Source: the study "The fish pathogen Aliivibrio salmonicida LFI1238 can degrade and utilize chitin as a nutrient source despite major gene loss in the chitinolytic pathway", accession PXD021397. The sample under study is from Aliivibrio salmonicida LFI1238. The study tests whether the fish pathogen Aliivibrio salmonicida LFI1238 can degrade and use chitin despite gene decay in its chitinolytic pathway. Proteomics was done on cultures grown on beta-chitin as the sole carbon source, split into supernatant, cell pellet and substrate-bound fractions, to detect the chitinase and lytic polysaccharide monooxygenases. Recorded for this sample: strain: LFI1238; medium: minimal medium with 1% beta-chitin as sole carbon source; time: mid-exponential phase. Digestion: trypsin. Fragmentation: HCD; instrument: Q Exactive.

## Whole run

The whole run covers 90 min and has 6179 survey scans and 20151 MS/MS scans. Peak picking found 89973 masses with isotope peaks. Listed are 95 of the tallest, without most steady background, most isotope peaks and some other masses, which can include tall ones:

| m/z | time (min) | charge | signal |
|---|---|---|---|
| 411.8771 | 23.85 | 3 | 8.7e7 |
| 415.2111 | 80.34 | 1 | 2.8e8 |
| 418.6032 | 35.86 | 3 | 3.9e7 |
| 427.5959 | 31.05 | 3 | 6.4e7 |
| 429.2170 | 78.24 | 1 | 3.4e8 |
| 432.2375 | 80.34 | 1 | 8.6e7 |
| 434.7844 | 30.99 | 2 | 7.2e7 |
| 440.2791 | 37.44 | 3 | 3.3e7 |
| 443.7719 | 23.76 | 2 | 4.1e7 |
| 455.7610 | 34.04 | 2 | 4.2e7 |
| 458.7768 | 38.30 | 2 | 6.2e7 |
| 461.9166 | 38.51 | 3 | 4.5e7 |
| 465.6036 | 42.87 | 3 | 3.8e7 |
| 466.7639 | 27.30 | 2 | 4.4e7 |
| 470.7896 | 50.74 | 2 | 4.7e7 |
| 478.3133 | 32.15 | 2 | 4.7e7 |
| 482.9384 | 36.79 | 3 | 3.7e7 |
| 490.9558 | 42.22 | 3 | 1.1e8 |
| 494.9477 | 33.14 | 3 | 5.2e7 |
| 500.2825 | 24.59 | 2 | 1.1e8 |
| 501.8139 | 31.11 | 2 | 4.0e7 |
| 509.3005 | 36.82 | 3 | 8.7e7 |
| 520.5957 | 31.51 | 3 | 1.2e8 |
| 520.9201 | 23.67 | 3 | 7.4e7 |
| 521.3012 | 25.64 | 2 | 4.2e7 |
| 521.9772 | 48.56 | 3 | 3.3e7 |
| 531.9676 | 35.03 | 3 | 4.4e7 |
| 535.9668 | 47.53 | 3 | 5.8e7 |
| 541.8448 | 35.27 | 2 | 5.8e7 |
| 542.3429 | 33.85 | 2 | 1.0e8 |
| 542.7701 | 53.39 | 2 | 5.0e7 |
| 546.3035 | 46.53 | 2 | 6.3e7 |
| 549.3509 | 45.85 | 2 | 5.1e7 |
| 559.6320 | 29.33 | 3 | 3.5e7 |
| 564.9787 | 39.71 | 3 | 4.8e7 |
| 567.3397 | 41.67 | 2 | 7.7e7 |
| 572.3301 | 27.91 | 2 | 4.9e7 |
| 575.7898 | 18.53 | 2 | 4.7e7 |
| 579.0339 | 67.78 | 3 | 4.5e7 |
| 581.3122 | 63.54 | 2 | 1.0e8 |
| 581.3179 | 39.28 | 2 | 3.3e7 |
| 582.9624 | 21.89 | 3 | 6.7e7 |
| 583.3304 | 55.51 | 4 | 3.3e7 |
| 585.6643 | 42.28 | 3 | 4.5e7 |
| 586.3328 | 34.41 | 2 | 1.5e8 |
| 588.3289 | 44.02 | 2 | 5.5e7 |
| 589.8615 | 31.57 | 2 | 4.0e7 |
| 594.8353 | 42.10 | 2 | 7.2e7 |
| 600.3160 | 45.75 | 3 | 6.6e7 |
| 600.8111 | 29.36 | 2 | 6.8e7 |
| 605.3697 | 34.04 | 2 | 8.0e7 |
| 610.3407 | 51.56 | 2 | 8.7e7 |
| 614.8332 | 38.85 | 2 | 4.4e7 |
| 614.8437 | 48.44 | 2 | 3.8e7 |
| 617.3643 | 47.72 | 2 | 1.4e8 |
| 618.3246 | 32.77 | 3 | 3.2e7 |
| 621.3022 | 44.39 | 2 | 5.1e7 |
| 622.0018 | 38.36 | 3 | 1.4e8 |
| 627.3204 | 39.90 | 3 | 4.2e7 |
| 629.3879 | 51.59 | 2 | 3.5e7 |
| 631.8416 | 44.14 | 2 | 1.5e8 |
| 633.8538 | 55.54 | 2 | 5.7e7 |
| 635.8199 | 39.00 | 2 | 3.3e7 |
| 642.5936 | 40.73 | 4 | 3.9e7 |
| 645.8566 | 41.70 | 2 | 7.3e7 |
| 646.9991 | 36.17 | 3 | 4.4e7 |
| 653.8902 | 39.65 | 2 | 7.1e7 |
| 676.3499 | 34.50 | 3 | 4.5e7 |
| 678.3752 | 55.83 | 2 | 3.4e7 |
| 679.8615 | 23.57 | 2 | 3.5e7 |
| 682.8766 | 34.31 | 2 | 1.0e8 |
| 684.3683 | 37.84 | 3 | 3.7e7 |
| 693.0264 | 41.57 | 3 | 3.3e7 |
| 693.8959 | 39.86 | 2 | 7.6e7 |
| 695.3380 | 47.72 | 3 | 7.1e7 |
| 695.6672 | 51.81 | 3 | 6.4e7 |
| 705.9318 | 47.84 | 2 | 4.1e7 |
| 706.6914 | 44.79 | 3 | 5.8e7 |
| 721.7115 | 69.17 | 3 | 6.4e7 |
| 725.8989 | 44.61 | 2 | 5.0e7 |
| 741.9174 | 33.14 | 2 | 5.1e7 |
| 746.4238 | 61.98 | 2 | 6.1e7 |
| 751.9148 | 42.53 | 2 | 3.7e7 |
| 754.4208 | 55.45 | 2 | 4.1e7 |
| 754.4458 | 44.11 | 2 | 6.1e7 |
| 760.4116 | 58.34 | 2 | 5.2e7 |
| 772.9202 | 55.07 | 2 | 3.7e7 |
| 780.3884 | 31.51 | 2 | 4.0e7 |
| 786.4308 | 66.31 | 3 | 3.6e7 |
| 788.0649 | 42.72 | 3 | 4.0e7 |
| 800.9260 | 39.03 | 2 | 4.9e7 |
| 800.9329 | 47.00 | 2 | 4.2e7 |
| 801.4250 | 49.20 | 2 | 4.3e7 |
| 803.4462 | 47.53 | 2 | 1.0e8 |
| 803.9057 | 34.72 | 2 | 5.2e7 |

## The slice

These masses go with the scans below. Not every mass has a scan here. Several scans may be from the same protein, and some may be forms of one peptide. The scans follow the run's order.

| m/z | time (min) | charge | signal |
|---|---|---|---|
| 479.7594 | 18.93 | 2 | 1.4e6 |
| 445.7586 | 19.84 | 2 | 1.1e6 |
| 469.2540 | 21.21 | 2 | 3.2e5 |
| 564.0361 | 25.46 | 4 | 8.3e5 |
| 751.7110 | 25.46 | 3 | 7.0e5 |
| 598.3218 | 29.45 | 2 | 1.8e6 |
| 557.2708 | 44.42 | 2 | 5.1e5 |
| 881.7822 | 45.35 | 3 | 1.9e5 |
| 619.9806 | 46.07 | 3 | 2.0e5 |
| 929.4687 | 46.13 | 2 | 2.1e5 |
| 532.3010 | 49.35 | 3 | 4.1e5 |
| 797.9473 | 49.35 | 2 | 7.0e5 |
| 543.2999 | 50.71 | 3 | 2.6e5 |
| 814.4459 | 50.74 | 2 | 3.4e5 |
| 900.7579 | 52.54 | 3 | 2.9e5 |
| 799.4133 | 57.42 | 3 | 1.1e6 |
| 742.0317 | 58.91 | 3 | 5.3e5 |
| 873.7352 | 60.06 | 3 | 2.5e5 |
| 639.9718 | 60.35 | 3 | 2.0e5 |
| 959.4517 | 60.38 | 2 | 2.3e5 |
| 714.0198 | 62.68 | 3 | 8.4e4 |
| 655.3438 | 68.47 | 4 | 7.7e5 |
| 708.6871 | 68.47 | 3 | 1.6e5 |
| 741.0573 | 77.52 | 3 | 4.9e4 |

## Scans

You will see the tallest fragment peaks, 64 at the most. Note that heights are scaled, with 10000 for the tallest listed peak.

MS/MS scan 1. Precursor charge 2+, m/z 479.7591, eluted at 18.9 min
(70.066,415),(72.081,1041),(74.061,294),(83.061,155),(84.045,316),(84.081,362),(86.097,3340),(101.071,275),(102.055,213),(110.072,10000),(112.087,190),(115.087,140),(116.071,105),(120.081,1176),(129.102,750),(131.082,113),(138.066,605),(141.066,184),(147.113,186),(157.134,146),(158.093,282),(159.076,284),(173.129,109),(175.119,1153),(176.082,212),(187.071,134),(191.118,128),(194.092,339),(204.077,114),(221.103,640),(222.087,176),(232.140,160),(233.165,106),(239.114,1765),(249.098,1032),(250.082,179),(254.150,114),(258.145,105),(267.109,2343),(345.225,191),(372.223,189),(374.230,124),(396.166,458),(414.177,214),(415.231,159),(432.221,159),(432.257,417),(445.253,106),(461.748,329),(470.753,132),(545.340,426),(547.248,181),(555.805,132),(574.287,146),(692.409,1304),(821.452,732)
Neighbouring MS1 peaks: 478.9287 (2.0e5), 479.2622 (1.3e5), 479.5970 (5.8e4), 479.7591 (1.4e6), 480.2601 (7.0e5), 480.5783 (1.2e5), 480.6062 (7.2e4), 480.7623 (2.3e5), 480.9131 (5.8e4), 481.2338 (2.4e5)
Ranking:
  HEFLSGIR 99%
Protein: GTP cyclohydrolase 1 (folE, B6EGN8)
Labelled peaks: 110.072 imm. H, 86.097 imm. L/I, 267.109 b2, 239.114 a2, 692.409 y6, 120.081 imm. F, 175.119 y1, 249.098 b2-H2O, 821.452 y7, 396.166 b3-H2O, 545.340 y5, 432.257 y4, 84.045 imm. E-H2O, 158.093 y1-NH3, 414.177 b3, 102.055 imm. E, 345.225 y3, 112.087 imm. R-NH3, 415.231 y4-NH3, 470.753 precursor-H2O++, 258.145 int(LSG)

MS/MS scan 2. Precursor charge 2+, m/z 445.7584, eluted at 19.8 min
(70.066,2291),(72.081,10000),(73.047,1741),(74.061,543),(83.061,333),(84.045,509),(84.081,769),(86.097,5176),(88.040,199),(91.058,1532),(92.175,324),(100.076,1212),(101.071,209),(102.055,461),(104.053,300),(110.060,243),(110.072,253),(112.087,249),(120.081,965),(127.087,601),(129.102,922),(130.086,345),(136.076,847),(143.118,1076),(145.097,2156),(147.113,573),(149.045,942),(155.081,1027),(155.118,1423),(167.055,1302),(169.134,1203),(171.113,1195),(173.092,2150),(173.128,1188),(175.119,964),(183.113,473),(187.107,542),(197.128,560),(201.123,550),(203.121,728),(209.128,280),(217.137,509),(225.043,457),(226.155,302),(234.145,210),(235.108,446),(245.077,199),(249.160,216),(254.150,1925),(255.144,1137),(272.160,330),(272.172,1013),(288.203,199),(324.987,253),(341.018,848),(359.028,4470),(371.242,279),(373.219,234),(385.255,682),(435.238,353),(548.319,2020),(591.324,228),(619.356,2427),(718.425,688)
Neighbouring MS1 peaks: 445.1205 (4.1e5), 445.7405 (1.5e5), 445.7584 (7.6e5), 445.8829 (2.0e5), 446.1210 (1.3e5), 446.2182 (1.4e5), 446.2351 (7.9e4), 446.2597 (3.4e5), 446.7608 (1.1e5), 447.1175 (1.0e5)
Ranking:
  ATVAYIPR 99%
Protein: GTP cyclohydrolase 1 (folE, B6EGN8)
Labelled peaks: 72.081 imm. V, 86.097 imm. L/I, 70.066 imm. P, 145.097 a2, 173.092 b2, 548.319 y4, 254.150 b3-H2O, 171.113 int(VA), 173.128 int(TV-CO), 255.144 y2-NH3, 143.118 int(VA-CO), 155.081 b2-H2O, 272.172 y2, 175.119 y1, 136.076 imm. Y, 718.425 y6, 385.255 y3, 201.123 int(TV), 74.061 imm. T, 183.113 int(TV-H2O), 235.108 int(AY), 272.160 b3, 112.087 imm. R-NH3

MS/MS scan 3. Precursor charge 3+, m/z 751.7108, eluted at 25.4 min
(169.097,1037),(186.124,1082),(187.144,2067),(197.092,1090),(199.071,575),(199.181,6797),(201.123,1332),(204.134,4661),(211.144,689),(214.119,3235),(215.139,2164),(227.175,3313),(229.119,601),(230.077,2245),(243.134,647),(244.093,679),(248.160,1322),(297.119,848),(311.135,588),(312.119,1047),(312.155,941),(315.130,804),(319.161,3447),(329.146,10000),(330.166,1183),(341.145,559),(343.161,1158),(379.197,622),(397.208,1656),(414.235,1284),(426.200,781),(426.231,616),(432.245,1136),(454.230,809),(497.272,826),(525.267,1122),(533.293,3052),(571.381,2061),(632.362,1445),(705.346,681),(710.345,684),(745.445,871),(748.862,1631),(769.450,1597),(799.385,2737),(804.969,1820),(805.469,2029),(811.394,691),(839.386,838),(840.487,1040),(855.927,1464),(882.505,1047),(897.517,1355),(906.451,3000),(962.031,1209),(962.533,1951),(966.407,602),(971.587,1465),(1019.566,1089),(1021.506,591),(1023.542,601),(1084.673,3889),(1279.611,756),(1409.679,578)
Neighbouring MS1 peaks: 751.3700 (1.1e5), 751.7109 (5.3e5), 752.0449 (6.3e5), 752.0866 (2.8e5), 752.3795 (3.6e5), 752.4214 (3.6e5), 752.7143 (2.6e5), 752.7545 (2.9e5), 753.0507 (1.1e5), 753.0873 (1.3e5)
Ranking:
  VNDITLTSTC(+57.02)EHHLVTIDGK 99%
Protein: GTP cyclohydrolase 1 (folE, B6EGN8)
Labelled peaks: 329.146 b3, 204.134 y2, 319.161 y3, 214.119 b2, 533.293 y5, 906.451 y16++, 799.385 y14++, 230.077 int(ND), 215.139 int(IT), 187.144 int(IT-CO), 748.862 y13++, 855.927 y15++, 632.362 y6, 201.123 int(VT), 414.235 y4-H2O, 330.166 int(DIT), 343.161 int(NDI), 432.245 y4, 525.267 b5-H2O, 197.092 b2-NH3, 1019.566 y9, 186.124 a2, 312.119 b3-NH3, 882.505 y8, 312.155 int(DIT-H2O), 745.445 y7, 705.346 y12++, 229.119 int(DI), 311.135 b3-H2O, 1409.679 y12

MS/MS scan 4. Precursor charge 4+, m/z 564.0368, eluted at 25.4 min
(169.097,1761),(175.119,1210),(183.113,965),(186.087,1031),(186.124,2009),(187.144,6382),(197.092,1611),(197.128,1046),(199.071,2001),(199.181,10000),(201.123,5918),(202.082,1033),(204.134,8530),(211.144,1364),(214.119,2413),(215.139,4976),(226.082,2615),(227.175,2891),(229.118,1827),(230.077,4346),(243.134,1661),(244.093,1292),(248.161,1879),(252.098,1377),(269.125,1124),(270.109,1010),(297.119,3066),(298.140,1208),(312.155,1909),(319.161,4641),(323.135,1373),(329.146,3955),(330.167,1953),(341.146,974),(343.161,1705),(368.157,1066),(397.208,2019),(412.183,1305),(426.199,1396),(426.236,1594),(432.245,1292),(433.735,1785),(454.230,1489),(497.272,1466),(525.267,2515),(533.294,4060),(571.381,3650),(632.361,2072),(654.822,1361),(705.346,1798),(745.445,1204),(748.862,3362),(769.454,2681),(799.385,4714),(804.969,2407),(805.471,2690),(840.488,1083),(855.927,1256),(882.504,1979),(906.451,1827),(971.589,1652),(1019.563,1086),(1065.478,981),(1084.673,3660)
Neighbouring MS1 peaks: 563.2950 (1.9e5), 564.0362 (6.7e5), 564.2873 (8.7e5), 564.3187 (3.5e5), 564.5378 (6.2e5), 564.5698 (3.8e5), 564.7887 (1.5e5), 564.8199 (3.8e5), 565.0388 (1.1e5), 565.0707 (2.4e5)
Same neutral mass as scan 3, in a different charge state and at about the same time. Recurring here: that scan's y7, y8, y9, y12++, y13++, y14++, y15++ and y16++.
Ranking:
  VNDITLTSTC(+57.02)EHHLVTIDGK 99%
Protein: GTP cyclohydrolase 1 (folE, B6EGN8)
Labelled peaks: 204.134 y2, 799.385 y14++, 319.161 y3, 533.294 y5, 329.146 b3, 748.862 y13++, 525.267 b5-H2O, 214.119 b2, 632.361 y6, 186.124 a2, 882.504 y8, 330.167 int(DIT), 312.155 int(DIT-H2O), 906.451 y16++, 705.346 y12++, 343.161 int(NDI), 197.092 b2-NH3, 654.822 y11++, 432.245 y4, 855.927 y15++, 745.445 y7, 1019.563 y9

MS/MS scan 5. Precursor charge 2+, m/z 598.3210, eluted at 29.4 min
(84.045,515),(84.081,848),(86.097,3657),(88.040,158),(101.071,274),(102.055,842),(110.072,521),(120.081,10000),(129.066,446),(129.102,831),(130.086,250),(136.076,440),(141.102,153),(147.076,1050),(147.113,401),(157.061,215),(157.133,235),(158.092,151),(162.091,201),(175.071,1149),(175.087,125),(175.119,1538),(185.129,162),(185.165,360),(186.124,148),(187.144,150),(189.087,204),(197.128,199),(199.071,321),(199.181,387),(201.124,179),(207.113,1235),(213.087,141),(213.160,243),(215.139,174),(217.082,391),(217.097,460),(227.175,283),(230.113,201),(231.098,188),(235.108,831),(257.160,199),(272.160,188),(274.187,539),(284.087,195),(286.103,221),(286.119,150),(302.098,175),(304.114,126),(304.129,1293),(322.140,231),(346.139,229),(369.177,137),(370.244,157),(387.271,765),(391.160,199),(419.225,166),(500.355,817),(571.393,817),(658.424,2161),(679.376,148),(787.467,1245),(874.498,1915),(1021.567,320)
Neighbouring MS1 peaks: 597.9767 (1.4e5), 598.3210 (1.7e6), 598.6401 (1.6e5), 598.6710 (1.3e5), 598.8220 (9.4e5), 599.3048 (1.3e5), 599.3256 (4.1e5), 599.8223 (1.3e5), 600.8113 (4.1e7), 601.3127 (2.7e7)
Ranking:
  SSFSESAILVR 99%
Protein: GTP cyclohydrolase 1 (folE, B6EGN8)
Labelled peaks: 120.081 imm. F, 86.097 imm. L/I, 658.424 y6, 874.498 y8, 175.119 y1, 304.129 b3-H2O, 787.467 y7, 207.113 int(SF-CO), 175.071 b2, 147.076 a2, 102.055 imm. E, 235.108 int(SF), 571.393 y5, 500.355 y4, 387.271 y3, 274.187 y2, 84.045 imm. E-H2O, 217.097 int(SF-H2O), 217.082 int(SE), 199.181 int(IL-CO), 185.165 int(LV-CO), 199.071 int(SE-H2O), 1021.567 y9, 227.175 int(IL), 213.160 int(LV), 157.133 int(AI-CO), 322.140 b3, 286.103 int(SES-H2O), 157.061 b2-H2O, 189.087 int(SE-CO), 391.160 b4-H2O, 257.160 y2-NH3, 272.160 int(SAI), 185.129 int(AI), 370.244 y3-NH3, 158.092 y1-NH3, 304.114 int(SES)

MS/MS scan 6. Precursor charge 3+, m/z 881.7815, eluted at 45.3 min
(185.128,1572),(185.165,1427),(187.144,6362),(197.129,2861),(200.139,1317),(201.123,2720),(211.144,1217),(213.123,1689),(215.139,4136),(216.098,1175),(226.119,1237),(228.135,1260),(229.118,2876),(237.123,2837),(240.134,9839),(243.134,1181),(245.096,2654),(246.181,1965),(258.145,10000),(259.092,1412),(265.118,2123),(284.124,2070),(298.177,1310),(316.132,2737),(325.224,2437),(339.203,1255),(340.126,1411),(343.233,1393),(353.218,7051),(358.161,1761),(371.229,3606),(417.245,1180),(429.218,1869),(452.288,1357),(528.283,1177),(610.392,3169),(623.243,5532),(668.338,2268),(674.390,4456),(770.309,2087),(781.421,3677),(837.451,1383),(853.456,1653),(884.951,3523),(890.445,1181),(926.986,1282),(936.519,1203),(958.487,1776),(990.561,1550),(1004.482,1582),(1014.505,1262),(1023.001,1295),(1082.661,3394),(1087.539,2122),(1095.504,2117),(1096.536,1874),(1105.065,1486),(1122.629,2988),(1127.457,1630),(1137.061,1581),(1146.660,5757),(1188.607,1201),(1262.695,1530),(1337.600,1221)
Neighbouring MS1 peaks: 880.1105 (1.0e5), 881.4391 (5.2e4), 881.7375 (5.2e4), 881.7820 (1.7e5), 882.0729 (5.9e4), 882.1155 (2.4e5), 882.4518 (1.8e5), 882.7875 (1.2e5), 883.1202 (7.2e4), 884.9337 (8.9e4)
Ranking:
  GVTIVEEFPADSHDPIVYPM(+15.99)AIVK 90%
Protein: Molybdate-binding periplasmic protein ModA (modA, B6ES51)
Labelled peaks: 258.145 b3, 240.134 b3-H2O, 353.218 b4-H2O, 1146.660 y10, 623.243 int(PADSHD), 674.390 y6, 371.229 b4, 884.951 y16++, 1082.661 y10-CH4SO, 610.392 y6-CH4SO, 316.132 int(PM(+15.99)A), 284.124 int(PAD), 246.181 y2, 429.218 int(PM(+15.99)AI), 958.487 y17++, 358.161 int(VEE), 1137.061 y20++, 1105.065 y20-CH4SO++, 340.126 int(DSH), 343.233 a4, 837.451 y7, 452.288 b5-H2O, 1023.001 y18++, 936.519 y8, 528.283 int(PM(+15.99)AIV)

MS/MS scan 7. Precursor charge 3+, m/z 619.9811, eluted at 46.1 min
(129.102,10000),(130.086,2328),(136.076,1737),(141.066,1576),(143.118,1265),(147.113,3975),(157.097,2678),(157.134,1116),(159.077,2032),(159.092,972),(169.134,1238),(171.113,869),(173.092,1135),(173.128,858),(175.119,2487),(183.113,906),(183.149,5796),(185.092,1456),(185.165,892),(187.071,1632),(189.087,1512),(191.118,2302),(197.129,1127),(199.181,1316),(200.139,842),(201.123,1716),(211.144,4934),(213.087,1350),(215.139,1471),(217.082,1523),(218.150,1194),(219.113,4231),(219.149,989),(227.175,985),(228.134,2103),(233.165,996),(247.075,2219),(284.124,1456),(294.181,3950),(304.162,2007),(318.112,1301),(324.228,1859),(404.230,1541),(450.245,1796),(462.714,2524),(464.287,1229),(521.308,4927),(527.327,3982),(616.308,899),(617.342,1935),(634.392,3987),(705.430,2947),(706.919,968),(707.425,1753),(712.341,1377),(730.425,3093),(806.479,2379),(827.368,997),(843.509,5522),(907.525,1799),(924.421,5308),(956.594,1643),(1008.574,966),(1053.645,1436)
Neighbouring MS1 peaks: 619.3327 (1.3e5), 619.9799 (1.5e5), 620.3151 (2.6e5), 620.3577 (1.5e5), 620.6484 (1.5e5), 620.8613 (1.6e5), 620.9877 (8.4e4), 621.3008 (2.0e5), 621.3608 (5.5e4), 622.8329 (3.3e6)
Ranking:
  GVMDATSSTTTTALGGIFK 99%
Protein: GTP cyclohydrolase 1 (folE, B6EGN8)
Labelled peaks: 129.102 a2, 521.308 y5, 634.392 y6, 147.113 y1, 294.181 y2, 705.430 y7, 157.097 b2, 806.479 y8, 130.086 y1-NH3, 228.134 int(LGG), 907.525 y9, 318.112 int(MDA), 464.287 y4, 1008.574 y10
Probably mixed in: GEPLLLNVWAK, charge 2, m/z 620.36; its peaks: 187.071 b2, 218.150 y2, 284.124 b3, 404.230 y3, 617.342 y5, 730.425 y6, 843.509 y7, 956.594 y8, 1053.645 y9

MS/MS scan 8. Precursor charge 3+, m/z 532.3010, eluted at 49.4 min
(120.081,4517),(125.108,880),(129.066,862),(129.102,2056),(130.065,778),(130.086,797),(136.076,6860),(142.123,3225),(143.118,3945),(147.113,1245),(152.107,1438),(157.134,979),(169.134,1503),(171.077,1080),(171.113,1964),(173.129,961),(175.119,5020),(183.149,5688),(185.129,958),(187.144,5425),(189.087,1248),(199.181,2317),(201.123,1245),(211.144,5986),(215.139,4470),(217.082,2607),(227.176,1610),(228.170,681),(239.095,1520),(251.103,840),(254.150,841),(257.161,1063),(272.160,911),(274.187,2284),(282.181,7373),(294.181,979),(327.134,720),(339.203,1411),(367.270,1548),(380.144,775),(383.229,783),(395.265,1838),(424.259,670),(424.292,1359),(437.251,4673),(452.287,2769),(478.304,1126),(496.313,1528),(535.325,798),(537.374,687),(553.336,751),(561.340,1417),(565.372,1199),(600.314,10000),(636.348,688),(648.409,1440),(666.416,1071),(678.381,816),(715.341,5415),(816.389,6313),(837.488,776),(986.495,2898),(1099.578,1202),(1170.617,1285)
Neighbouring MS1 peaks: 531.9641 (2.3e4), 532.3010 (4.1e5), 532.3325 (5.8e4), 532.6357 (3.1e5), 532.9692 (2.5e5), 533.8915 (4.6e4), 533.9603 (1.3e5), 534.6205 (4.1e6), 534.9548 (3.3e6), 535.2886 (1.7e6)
Ranking:
  LTPLAIGITDYYVR 99%
Protein: Chromosome partition protein MukF (mukF, B6ERZ9)
Labelled peaks: 600.314 y4, 282.181 int(PLA), 136.076 imm. Y, 816.389 y6, 211.144 int(PL), 183.149 int(PL-CO), 187.144 a2, 715.341 y5, 175.119 y1, 437.251 y3, 215.139 b2, 143.118 int(IG-CO), 986.495 y8, 452.287 int(PLAIG), 217.082 int(TD), 274.187 y2, 171.113 int(IG), 395.265 int(PLAI), 496.313 b5, 648.409 b7-H2O, 1170.617 y10, 189.087 int(TD-CO), 1099.578 y9, 565.372 int(PLAIGI), 478.304 b5-H2O, 666.416 b7, 257.161 y2-NH3, 157.134 int(LA-CO), 294.181 b3-H2O, 185.129 int(LA), 272.160 int(GIT), 254.150 int(GIT-H2O), 383.229 int(TPLA), 380.144 int(TDY), 327.134 int(YY)

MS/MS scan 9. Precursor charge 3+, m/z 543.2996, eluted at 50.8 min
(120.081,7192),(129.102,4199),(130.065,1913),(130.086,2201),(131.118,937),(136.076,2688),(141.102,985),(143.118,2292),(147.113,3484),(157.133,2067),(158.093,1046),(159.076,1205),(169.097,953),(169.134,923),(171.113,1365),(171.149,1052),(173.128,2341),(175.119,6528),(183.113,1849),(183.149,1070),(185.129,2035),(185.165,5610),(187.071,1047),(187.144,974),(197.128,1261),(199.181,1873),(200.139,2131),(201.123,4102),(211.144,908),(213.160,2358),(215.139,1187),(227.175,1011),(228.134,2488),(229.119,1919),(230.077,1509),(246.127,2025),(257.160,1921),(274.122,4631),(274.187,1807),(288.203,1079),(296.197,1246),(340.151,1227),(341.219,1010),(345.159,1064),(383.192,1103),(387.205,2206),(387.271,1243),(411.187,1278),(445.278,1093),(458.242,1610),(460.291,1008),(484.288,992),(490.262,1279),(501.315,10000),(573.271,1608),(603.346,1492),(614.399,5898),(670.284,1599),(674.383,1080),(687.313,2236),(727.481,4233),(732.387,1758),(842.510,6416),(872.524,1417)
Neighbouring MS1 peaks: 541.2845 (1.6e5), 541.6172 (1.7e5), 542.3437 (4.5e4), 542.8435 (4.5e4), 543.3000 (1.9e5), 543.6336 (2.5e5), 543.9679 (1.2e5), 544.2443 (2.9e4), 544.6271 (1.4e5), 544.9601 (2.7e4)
Ranking:
  IC(+57.02)IADNVDLINIVR 99%
Protein: Enoyl reductase (ER) domain-containing protein (VSAL_I1808, B6ENK3)
Labelled peaks: 501.315 y4, 175.119 y1, 842.510 y7, 614.399 y5, 274.122 b2, 727.481 y6, 687.313 b6, 387.205 b3, 246.127 a2, 257.160 y2-NH3, 274.187 y2, 458.242 b4, 573.271 b5, 670.284 b6-NH3, 387.271 y3, 345.159 int(C(+57.02)IA), 158.093 y1-NH3, 341.219 int(LIN), 484.288 y4-NH3

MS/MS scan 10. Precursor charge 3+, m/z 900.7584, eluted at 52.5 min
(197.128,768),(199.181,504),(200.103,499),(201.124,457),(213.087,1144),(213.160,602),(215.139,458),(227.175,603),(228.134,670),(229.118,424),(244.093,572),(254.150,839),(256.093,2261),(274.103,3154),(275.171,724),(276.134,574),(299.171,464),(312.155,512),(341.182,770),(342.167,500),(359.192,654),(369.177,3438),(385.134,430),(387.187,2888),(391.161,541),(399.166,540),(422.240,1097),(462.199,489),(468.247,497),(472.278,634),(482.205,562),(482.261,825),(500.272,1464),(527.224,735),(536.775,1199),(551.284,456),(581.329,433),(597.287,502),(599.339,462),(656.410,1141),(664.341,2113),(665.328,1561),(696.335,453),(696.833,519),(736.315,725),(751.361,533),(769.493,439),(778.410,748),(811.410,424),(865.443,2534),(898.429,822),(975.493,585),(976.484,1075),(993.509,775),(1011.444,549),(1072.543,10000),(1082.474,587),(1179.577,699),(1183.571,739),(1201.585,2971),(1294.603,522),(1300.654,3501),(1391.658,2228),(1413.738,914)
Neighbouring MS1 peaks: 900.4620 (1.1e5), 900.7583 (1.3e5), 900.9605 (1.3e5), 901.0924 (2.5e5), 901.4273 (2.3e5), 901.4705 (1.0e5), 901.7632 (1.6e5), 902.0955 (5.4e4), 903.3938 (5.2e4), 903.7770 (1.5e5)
Ranking:
  LGYSEADFQAVQPDWQSINEFGAK 99%
Protein: Chromosome partition protein MukF (mukF, B6ERZ9)
Labelled peaks: 865.443 y8, 1391.658 y12, 665.328 y6, 422.240 y4, 976.484 y9-NH3, 993.509 y9, 778.410 y7, 527.224 int(QPDW), 736.315 b7, 275.171 y3, 1179.577 y10, 1082.474 b10, 975.493 y9-H2O, 276.134 int(FGA), 1011.444 b9, 391.161 int(DFQ), 399.166 int(PDW), 751.361 y13-H2O++, 1294.603 y11, 696.833 y12++ 13C, 462.199 int(ADFQ), 299.171 int(QAV), 201.124 y2-NH3, 551.284 y5, 696.335 y12++
Probably mixed in: DGTLIVEPPVDFQVDR, charge 2, m/z 900.46; its peaks: 274.103 b3, 387.187 b4, 500.272 b5, 599.339 b6, 664.341 y5, 1072.543 y9, 1201.585 y10, 1300.654 y11, 1413.738 y12

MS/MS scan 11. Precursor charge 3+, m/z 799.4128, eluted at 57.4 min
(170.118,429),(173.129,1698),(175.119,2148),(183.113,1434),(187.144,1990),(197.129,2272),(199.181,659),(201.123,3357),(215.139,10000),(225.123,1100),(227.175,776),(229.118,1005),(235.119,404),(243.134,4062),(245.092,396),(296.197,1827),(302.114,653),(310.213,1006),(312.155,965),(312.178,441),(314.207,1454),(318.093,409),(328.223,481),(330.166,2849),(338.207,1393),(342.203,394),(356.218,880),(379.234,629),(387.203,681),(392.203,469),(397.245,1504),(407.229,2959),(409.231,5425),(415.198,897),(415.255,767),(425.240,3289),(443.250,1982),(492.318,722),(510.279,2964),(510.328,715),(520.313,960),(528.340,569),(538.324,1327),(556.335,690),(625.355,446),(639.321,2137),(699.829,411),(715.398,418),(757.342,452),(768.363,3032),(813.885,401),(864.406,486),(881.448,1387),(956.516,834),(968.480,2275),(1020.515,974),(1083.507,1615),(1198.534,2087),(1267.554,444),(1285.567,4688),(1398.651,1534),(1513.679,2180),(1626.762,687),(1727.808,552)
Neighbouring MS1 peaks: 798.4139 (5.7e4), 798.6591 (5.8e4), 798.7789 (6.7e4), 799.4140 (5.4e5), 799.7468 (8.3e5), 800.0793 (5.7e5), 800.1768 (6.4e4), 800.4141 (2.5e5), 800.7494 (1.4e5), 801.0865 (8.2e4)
Ranking:
  EILSLLTLDLSDDSLEETPHR 99%
Protein: GTP cyclohydrolase 1 (folE, B6EGN8)
Labelled peaks: 215.139 a2, 409.231 y3, 1285.567 y11, 243.134 b2, 201.123 int(LS), 425.240 b4-H2O, 768.363 y6, 510.279 y4, 330.166 int(TLD), 968.480 y8, 1513.679 y13, 175.119 y1, 639.321 y5, 1198.534 y10, 443.250 b4, 296.197 int(ILS-H2O), 173.129 int(LS-CO), 1083.507 y9, 1398.651 y12, 314.207 int(ILS), 183.113 int(LS-H2O), 338.207 b3-H2O, 881.448 y7, 538.324 b5-H2O, 225.123 b2-H2O, 229.118 int(LD), 312.155 int(TLD-H2O), 356.218 b3, 227.175 int(IL), 415.255 a4, 556.335 b5, 1626.762 y14, 199.181 int(IL-CO), 528.340 a5, 1727.808 y15, 864.406 y15++, 328.223 a3, 392.203 y3-NH3, 757.342 y13++, 1267.554 y11-H2O, 312.178 y2, 699.829 y12++, 318.093 int(SDD), 235.119 int(PH), 813.885 y14++, 342.203 int(LDL)

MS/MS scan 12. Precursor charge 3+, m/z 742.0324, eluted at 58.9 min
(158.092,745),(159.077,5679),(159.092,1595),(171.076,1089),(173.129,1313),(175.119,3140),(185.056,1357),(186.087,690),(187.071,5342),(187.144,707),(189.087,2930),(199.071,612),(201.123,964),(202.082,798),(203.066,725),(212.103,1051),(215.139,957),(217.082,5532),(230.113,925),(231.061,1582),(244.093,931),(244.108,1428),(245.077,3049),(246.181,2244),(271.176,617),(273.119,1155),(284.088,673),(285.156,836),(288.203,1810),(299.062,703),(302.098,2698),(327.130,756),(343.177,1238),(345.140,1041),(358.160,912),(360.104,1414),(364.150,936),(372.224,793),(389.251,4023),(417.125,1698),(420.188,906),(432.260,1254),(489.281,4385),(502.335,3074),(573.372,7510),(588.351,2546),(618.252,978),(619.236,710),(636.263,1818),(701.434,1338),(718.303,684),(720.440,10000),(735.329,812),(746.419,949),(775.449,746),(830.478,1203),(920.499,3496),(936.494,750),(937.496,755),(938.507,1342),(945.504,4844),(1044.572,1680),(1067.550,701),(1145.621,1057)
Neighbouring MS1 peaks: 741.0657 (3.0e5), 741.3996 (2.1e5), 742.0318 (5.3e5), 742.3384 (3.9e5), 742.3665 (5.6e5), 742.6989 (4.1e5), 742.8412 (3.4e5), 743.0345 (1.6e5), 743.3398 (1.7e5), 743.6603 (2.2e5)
Ranking:
  SEFSNAVTDQTVDELVGWVK 99%
Protein: Chromosome partition protein MukF (mukF, B6ERZ9)
Labelled peaks: 217.082 b2, 945.504 y8, 489.281 y4, 189.087 a2, 588.351 y5, 246.181 y2, 636.263 b6, 1044.572 y9, 159.092 imm. W, 701.434 y6, 432.260 y3, 343.177 int(VGW), 830.478 y7, 273.119 int(SNA), 1145.621 y10, 345.140 int(TDQ), 618.252 b6-H2O, 364.150 b3, 358.160 int(DEL), 420.188 int(FSNA), 285.156 int(NAV), 735.329 b7, 327.130 int(TDQ-H2O), 619.236 b6-NH3, 718.303 b7-NH3, 199.071 b2-H2O

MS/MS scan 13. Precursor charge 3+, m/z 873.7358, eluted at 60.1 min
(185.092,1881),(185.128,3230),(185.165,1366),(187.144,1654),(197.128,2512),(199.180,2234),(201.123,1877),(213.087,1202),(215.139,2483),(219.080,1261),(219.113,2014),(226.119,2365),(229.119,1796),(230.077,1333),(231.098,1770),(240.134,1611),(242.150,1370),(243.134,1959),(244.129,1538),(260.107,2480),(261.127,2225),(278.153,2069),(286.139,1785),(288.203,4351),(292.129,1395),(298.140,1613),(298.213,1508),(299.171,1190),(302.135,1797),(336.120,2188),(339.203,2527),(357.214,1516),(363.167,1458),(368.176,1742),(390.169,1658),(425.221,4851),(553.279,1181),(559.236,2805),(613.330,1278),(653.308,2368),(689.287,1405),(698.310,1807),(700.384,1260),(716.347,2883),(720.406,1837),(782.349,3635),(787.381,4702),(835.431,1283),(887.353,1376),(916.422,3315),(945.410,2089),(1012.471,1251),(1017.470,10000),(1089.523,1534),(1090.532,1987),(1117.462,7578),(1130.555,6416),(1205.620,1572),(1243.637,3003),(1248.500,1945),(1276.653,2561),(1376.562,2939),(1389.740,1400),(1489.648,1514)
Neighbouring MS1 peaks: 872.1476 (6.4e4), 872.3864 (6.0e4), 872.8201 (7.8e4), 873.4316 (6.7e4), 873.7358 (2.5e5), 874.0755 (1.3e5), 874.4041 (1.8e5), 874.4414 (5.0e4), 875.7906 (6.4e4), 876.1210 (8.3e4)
Ranking: no reliable match

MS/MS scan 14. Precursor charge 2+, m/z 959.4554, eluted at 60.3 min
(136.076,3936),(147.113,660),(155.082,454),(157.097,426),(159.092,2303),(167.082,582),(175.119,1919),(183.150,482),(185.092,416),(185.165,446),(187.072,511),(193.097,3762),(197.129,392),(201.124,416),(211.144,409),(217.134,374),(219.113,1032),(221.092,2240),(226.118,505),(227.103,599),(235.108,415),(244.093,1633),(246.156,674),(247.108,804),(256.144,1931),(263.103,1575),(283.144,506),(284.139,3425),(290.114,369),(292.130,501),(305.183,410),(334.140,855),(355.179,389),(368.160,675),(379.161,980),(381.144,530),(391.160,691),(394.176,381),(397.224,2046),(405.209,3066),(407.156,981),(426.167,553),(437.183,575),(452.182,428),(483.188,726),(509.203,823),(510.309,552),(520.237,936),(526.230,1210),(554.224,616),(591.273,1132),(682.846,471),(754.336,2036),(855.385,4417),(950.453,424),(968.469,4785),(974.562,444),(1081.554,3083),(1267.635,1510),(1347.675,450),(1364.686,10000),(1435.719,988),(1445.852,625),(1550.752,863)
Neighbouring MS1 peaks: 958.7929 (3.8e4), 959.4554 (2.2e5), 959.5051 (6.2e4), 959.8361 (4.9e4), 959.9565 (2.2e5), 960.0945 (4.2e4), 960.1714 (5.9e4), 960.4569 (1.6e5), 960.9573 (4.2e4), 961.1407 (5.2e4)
Ranking:
  GYFDAPWLLTYADTER 99%
Protein: Chromosome partition protein MukF (mukF, B6ERZ9)
Labelled peaks: 1364.686 y11, 968.469 y8, 855.385 y7, 136.076 imm. Y, 193.097 a2, 284.139 int(PW), 1081.554 y9, 405.209 y3, 159.092 imm. W, 221.092 b2, 397.224 int(PWL), 754.336 y6, 256.144 int(PW-CO), 175.119 y1, 263.103 int(FD), 1267.635 y10, 526.230 a5, 591.273 y5, 1435.719 y12, 520.237 y4, 1550.752 y13, 334.140 int(FDA), 483.188 b4, 368.160 b3, 554.224 b5, 426.167 int(YFD), 510.309 int(PWLL), 187.072 int(DA), 682.846 y11++, 235.108 int(YA), 355.179 int(APW)

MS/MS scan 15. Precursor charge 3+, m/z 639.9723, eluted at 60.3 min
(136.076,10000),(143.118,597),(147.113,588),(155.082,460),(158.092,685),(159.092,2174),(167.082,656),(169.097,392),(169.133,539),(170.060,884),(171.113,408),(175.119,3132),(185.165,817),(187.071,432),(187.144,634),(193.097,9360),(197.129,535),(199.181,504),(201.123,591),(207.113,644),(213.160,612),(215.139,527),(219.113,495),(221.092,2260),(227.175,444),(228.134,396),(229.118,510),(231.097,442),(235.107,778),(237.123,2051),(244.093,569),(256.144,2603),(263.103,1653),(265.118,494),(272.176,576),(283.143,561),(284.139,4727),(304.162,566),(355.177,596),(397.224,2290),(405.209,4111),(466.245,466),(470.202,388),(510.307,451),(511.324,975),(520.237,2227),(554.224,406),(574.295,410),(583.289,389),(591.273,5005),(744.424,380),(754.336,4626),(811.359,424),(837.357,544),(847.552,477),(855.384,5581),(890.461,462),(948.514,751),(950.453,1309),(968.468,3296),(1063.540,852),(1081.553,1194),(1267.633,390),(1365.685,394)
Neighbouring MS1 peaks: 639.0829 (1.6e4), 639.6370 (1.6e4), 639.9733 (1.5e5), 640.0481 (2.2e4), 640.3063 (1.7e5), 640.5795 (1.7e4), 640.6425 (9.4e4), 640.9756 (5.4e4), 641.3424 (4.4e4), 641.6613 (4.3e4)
Same neutral mass as scan 14, in a different charge state and at about the same time. The peaks in common include that scan's y3, y4, y5, y6, y7, y8, y9 and y10.
Ranking:
  GYFDAPWLLTYADTER 99%
Protein: Chromosome partition protein MukF (mukF, B6ERZ9)
Labelled peaks: 136.076 imm. Y, 193.097 a2, 855.384 y7, 591.273 y5, 284.139 int(PW), 754.336 y6, 405.209 y3, 968.468 y8, 175.119 y1, 256.144 int(PW-CO), 397.224 int(PWL), 221.092 b2, 520.237 y4, 159.092 imm. W, 237.123 int(TY-CO), 263.103 int(FD), 1081.553 y9, 235.107 int(YA), 158.092 y1-NH3, 207.113 int(YA-CO), 187.144 int(LT-CO), 355.177 int(APW), 304.162 y2, 837.357 b7, 197.129 int(LT-H2O), 215.139 int(LT), 199.181 int(LL-CO), 265.118 int(TY), 510.307 int(PWLL), 227.175 int(LL), 231.097 int(TE), 187.071 int(DA), 554.224 b5, 169.097 int(AP), 1267.633 y10, 470.202 int(DAPW)

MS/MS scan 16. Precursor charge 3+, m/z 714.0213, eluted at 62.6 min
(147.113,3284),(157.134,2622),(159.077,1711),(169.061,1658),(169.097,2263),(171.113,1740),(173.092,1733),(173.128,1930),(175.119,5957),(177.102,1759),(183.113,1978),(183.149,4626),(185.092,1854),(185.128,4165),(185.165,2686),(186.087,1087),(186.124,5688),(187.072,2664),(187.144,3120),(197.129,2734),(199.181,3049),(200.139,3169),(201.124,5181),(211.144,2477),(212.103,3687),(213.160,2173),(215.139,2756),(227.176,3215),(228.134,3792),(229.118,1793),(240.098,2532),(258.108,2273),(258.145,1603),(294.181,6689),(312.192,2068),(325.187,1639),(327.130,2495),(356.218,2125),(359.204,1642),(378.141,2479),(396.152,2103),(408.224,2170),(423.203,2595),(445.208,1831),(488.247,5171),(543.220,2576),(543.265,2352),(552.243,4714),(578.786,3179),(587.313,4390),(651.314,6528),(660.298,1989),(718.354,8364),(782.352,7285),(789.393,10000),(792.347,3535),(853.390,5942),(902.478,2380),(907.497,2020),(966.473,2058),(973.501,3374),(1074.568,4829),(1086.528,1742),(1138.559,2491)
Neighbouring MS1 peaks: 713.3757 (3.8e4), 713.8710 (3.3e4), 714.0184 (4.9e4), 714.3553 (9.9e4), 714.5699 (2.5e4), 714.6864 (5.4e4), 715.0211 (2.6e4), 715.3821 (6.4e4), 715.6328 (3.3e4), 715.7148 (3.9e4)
Ranking:
  EGASSFVNPLTALAMVETM(+15.99)R 99%
Protein: Enoyl reductase (ER) domain-containing protein (VSAL_I1808, B6ENK3)
Labelled peaks: 789.393 y7-CH4SO, 718.354 y6-CH4SO, 782.352 y6, 294.181 int(PLT-H2O), 651.314 y5, 175.119 y1, 853.390 y7, 488.247 y4-CH4SO, 1074.568 y10-CH4SO, 552.243 y4, 587.313 y5-CH4SO, 212.103 y3++, 792.347 b8, 187.072 b2, 423.203 y3, 240.098 b3-H2O, 327.130 b4-H2O, 1138.559 y10, 902.478 y8-CH4SO, 258.108 b3, 312.192 int(PLT), 966.473 y8, 660.298 b7-H2O, 159.077 a2, 169.061 b2-H2O, 359.204 y3-CH4SO, 325.187 int(NPL)

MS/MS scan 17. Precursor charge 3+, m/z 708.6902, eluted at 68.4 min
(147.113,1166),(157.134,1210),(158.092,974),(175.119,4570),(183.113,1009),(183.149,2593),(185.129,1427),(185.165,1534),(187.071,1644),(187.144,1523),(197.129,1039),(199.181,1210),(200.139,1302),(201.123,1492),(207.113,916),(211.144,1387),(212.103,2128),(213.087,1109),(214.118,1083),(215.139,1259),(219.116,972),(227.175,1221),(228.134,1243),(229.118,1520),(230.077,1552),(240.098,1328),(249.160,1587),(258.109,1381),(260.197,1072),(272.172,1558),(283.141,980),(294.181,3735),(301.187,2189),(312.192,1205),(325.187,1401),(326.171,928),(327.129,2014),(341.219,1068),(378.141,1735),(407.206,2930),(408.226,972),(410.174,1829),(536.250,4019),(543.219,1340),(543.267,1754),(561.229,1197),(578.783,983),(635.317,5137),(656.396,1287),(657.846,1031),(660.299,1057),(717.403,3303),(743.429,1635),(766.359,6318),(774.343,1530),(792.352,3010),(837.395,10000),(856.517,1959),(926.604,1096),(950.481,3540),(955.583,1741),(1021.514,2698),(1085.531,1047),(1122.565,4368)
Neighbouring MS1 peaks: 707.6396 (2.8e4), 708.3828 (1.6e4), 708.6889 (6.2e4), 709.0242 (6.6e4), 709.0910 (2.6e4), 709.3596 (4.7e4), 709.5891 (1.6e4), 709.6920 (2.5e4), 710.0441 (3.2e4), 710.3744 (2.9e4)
Compared with scan 16, the neutral mass is about 15.99 Da lighter. The peaks in common include that scan's b2, b3, b8 and y1. Moved by the same mass: that scan's y3 to 407.206, y4 to 536.250, y5 to 635.317, y6 to 766.359, y7 to 837.395.
Ranking:
  EGASSFVNPLTALAMVETMR 99%
Protein: Enoyl reductase (ER) domain-containing protein (VSAL_I1808, B6ENK3)
Labelled peaks: 837.395 y7, 766.359 y6, 635.317 y5, 175.119 y1, 1122.565 y10, 536.250 y4, 294.181 int(PLT-H2O), 950.481 y8, 792.352 b8, 407.206 y3, 1021.514 y9, 183.149 int(PL-CO), 212.103 int(NP), 327.129 b4-H2O, 187.071 b2, 774.343 b8-H2O, 187.144 int(LT-CO), 229.118 int(VE), 201.123 int(VE-CO), 185.129 int(AL), 325.187 int(NPL), 211.144 int(PL), 258.109 b3, 240.098 b3-H2O, 215.139 int(LT), 157.134 int(AL-CO), 312.192 int(PLT), 561.229 b6-H2O, 214.118 int(VN), 660.299 b7-H2O, 1085.531 b11-H2O, 197.129 int(LT-H2O), 657.846 y12-H2O++, 158.092 y1-NH3

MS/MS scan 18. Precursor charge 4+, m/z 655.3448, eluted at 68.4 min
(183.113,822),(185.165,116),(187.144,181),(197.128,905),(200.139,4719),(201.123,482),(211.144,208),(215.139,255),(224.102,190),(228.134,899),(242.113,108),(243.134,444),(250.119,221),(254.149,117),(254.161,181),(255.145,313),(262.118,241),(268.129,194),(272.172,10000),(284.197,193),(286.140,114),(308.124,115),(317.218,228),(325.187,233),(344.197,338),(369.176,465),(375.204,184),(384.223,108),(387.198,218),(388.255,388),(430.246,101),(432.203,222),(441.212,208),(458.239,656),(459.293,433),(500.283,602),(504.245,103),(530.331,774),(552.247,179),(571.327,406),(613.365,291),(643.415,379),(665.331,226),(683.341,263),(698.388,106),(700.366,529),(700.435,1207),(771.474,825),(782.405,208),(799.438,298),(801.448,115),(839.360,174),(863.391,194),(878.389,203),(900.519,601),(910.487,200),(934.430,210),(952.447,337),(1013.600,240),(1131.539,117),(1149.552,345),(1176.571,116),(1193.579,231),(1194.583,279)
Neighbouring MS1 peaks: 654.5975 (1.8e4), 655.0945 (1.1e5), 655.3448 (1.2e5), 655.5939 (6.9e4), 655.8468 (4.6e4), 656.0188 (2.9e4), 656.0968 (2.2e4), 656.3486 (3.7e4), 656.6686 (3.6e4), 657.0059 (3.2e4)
Ranking: no reliable match
Some peaks fit a peptide that may have been co-isolated: ISGYMLESALEAGLAAAGLK, charge 3, m/z 655.68; its peaks: 201.123 b2, 317.218 y3, 388.255 y4, 459.293 y5, 530.331 y6, 552.247 b5, 643.415 y7, 665.331 b6, 700.435 y8, 771.474 y9, 900.519 y10, 952.447 b9, 1013.600 y11

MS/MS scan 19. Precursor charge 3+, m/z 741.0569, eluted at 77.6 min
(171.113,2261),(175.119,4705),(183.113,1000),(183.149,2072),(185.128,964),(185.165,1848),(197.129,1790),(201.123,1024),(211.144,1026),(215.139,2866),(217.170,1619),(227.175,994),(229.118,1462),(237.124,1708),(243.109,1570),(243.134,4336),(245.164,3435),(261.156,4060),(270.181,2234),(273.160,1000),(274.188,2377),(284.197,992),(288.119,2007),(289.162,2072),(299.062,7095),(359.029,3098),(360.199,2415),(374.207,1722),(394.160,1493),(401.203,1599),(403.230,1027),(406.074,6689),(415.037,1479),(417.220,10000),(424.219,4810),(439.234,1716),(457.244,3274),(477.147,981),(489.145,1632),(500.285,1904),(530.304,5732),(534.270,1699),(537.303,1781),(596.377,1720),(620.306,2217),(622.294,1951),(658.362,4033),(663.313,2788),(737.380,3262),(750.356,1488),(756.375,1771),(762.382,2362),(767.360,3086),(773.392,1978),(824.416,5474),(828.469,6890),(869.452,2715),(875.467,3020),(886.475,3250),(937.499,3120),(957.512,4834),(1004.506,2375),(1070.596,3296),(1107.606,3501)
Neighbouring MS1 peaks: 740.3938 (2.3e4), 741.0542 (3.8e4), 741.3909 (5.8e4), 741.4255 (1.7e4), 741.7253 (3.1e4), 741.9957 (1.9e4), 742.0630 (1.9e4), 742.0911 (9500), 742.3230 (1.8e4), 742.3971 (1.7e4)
Ranking: unknown

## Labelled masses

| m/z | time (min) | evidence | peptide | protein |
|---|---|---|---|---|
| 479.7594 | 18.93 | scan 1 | HEFLSGIR | folE |
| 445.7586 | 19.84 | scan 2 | ATVAYIPR | folE |
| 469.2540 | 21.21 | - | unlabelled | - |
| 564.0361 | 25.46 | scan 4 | VNDITLTSTC(+57.02)EHHLVTIDGK | folE |
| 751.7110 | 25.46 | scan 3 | VNDITLTSTC(+57.02)EHHLVTIDGK | folE |
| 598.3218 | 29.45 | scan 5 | SSFSESAILVR | folE |
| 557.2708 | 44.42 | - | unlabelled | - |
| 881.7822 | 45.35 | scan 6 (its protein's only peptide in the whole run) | GVTIVEEFPADSHDPIVYPM(+15.99)AIVK | modA (rests on one peptide) |
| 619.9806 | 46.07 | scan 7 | GVMDATSSTTTTALGGIFK | folE |
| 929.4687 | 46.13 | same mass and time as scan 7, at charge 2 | GVMDATSSTTTTALGGIFK | folE |
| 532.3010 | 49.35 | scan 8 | LTPLAIGITDYYVR | mukF |
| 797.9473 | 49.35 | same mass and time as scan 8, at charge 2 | LTPLAIGITDYYVR | mukF |
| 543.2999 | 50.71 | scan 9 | IC(+57.02)IADNVDLINIVR | Enoyl reductase (ER) domain-containing protein (B6ENK3) |
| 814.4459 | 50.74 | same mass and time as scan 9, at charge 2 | IC(+57.02)IADNVDLINIVR | Enoyl reductase (ER) domain-containing protein (B6ENK3) |
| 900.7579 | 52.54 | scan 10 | LGYSEADFQAVQPDWQSINEFGAK | mukF |
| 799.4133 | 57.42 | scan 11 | EILSLLTLDLSDDSLEETPHR | folE |
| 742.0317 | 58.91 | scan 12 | SEFSNAVTDQTVDELVGWVK | mukF |
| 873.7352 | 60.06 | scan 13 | unlabelled | - |
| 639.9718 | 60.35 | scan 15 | GYFDAPWLLTYADTER | mukF |
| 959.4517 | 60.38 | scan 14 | GYFDAPWLLTYADTER | mukF |
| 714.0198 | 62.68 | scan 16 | EGASSFVNPLTALAMVETM(+15.99)R | Enoyl reductase (ER) domain-containing protein (B6ENK3) |
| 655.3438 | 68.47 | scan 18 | unlabelled | - |
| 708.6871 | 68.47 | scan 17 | EGASSFVNPLTALAMVETMR | Enoyl reductase (ER) domain-containing protein (B6ENK3) |
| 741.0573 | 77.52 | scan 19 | unlabelled | - |

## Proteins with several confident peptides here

- Scans 1, 2, 3, 4, 5, 7 and 11: 6 peptides of GTP cyclohydrolase 1 (folE, B6EGN8). These scans cover residues 2-12, 44-64, 100-127, 185-203 and 210-217 of its 217 residues.
- Scans 8, 10, 12, 14 and 15: 4 peptides of Chromosome partition protein MukF (mukF, B6ERZ9). These scans cover residues 2-21, 108-121, 312-327 and 413-436 of its 445 residues.
- Scans 9, 16 and 17: 2 peptides of Enoyl reductase (ER) domain-containing protein (VSAL_I1808, B6ENK3). These scans cover residues 149-168 and 191-204 of its 375 residues.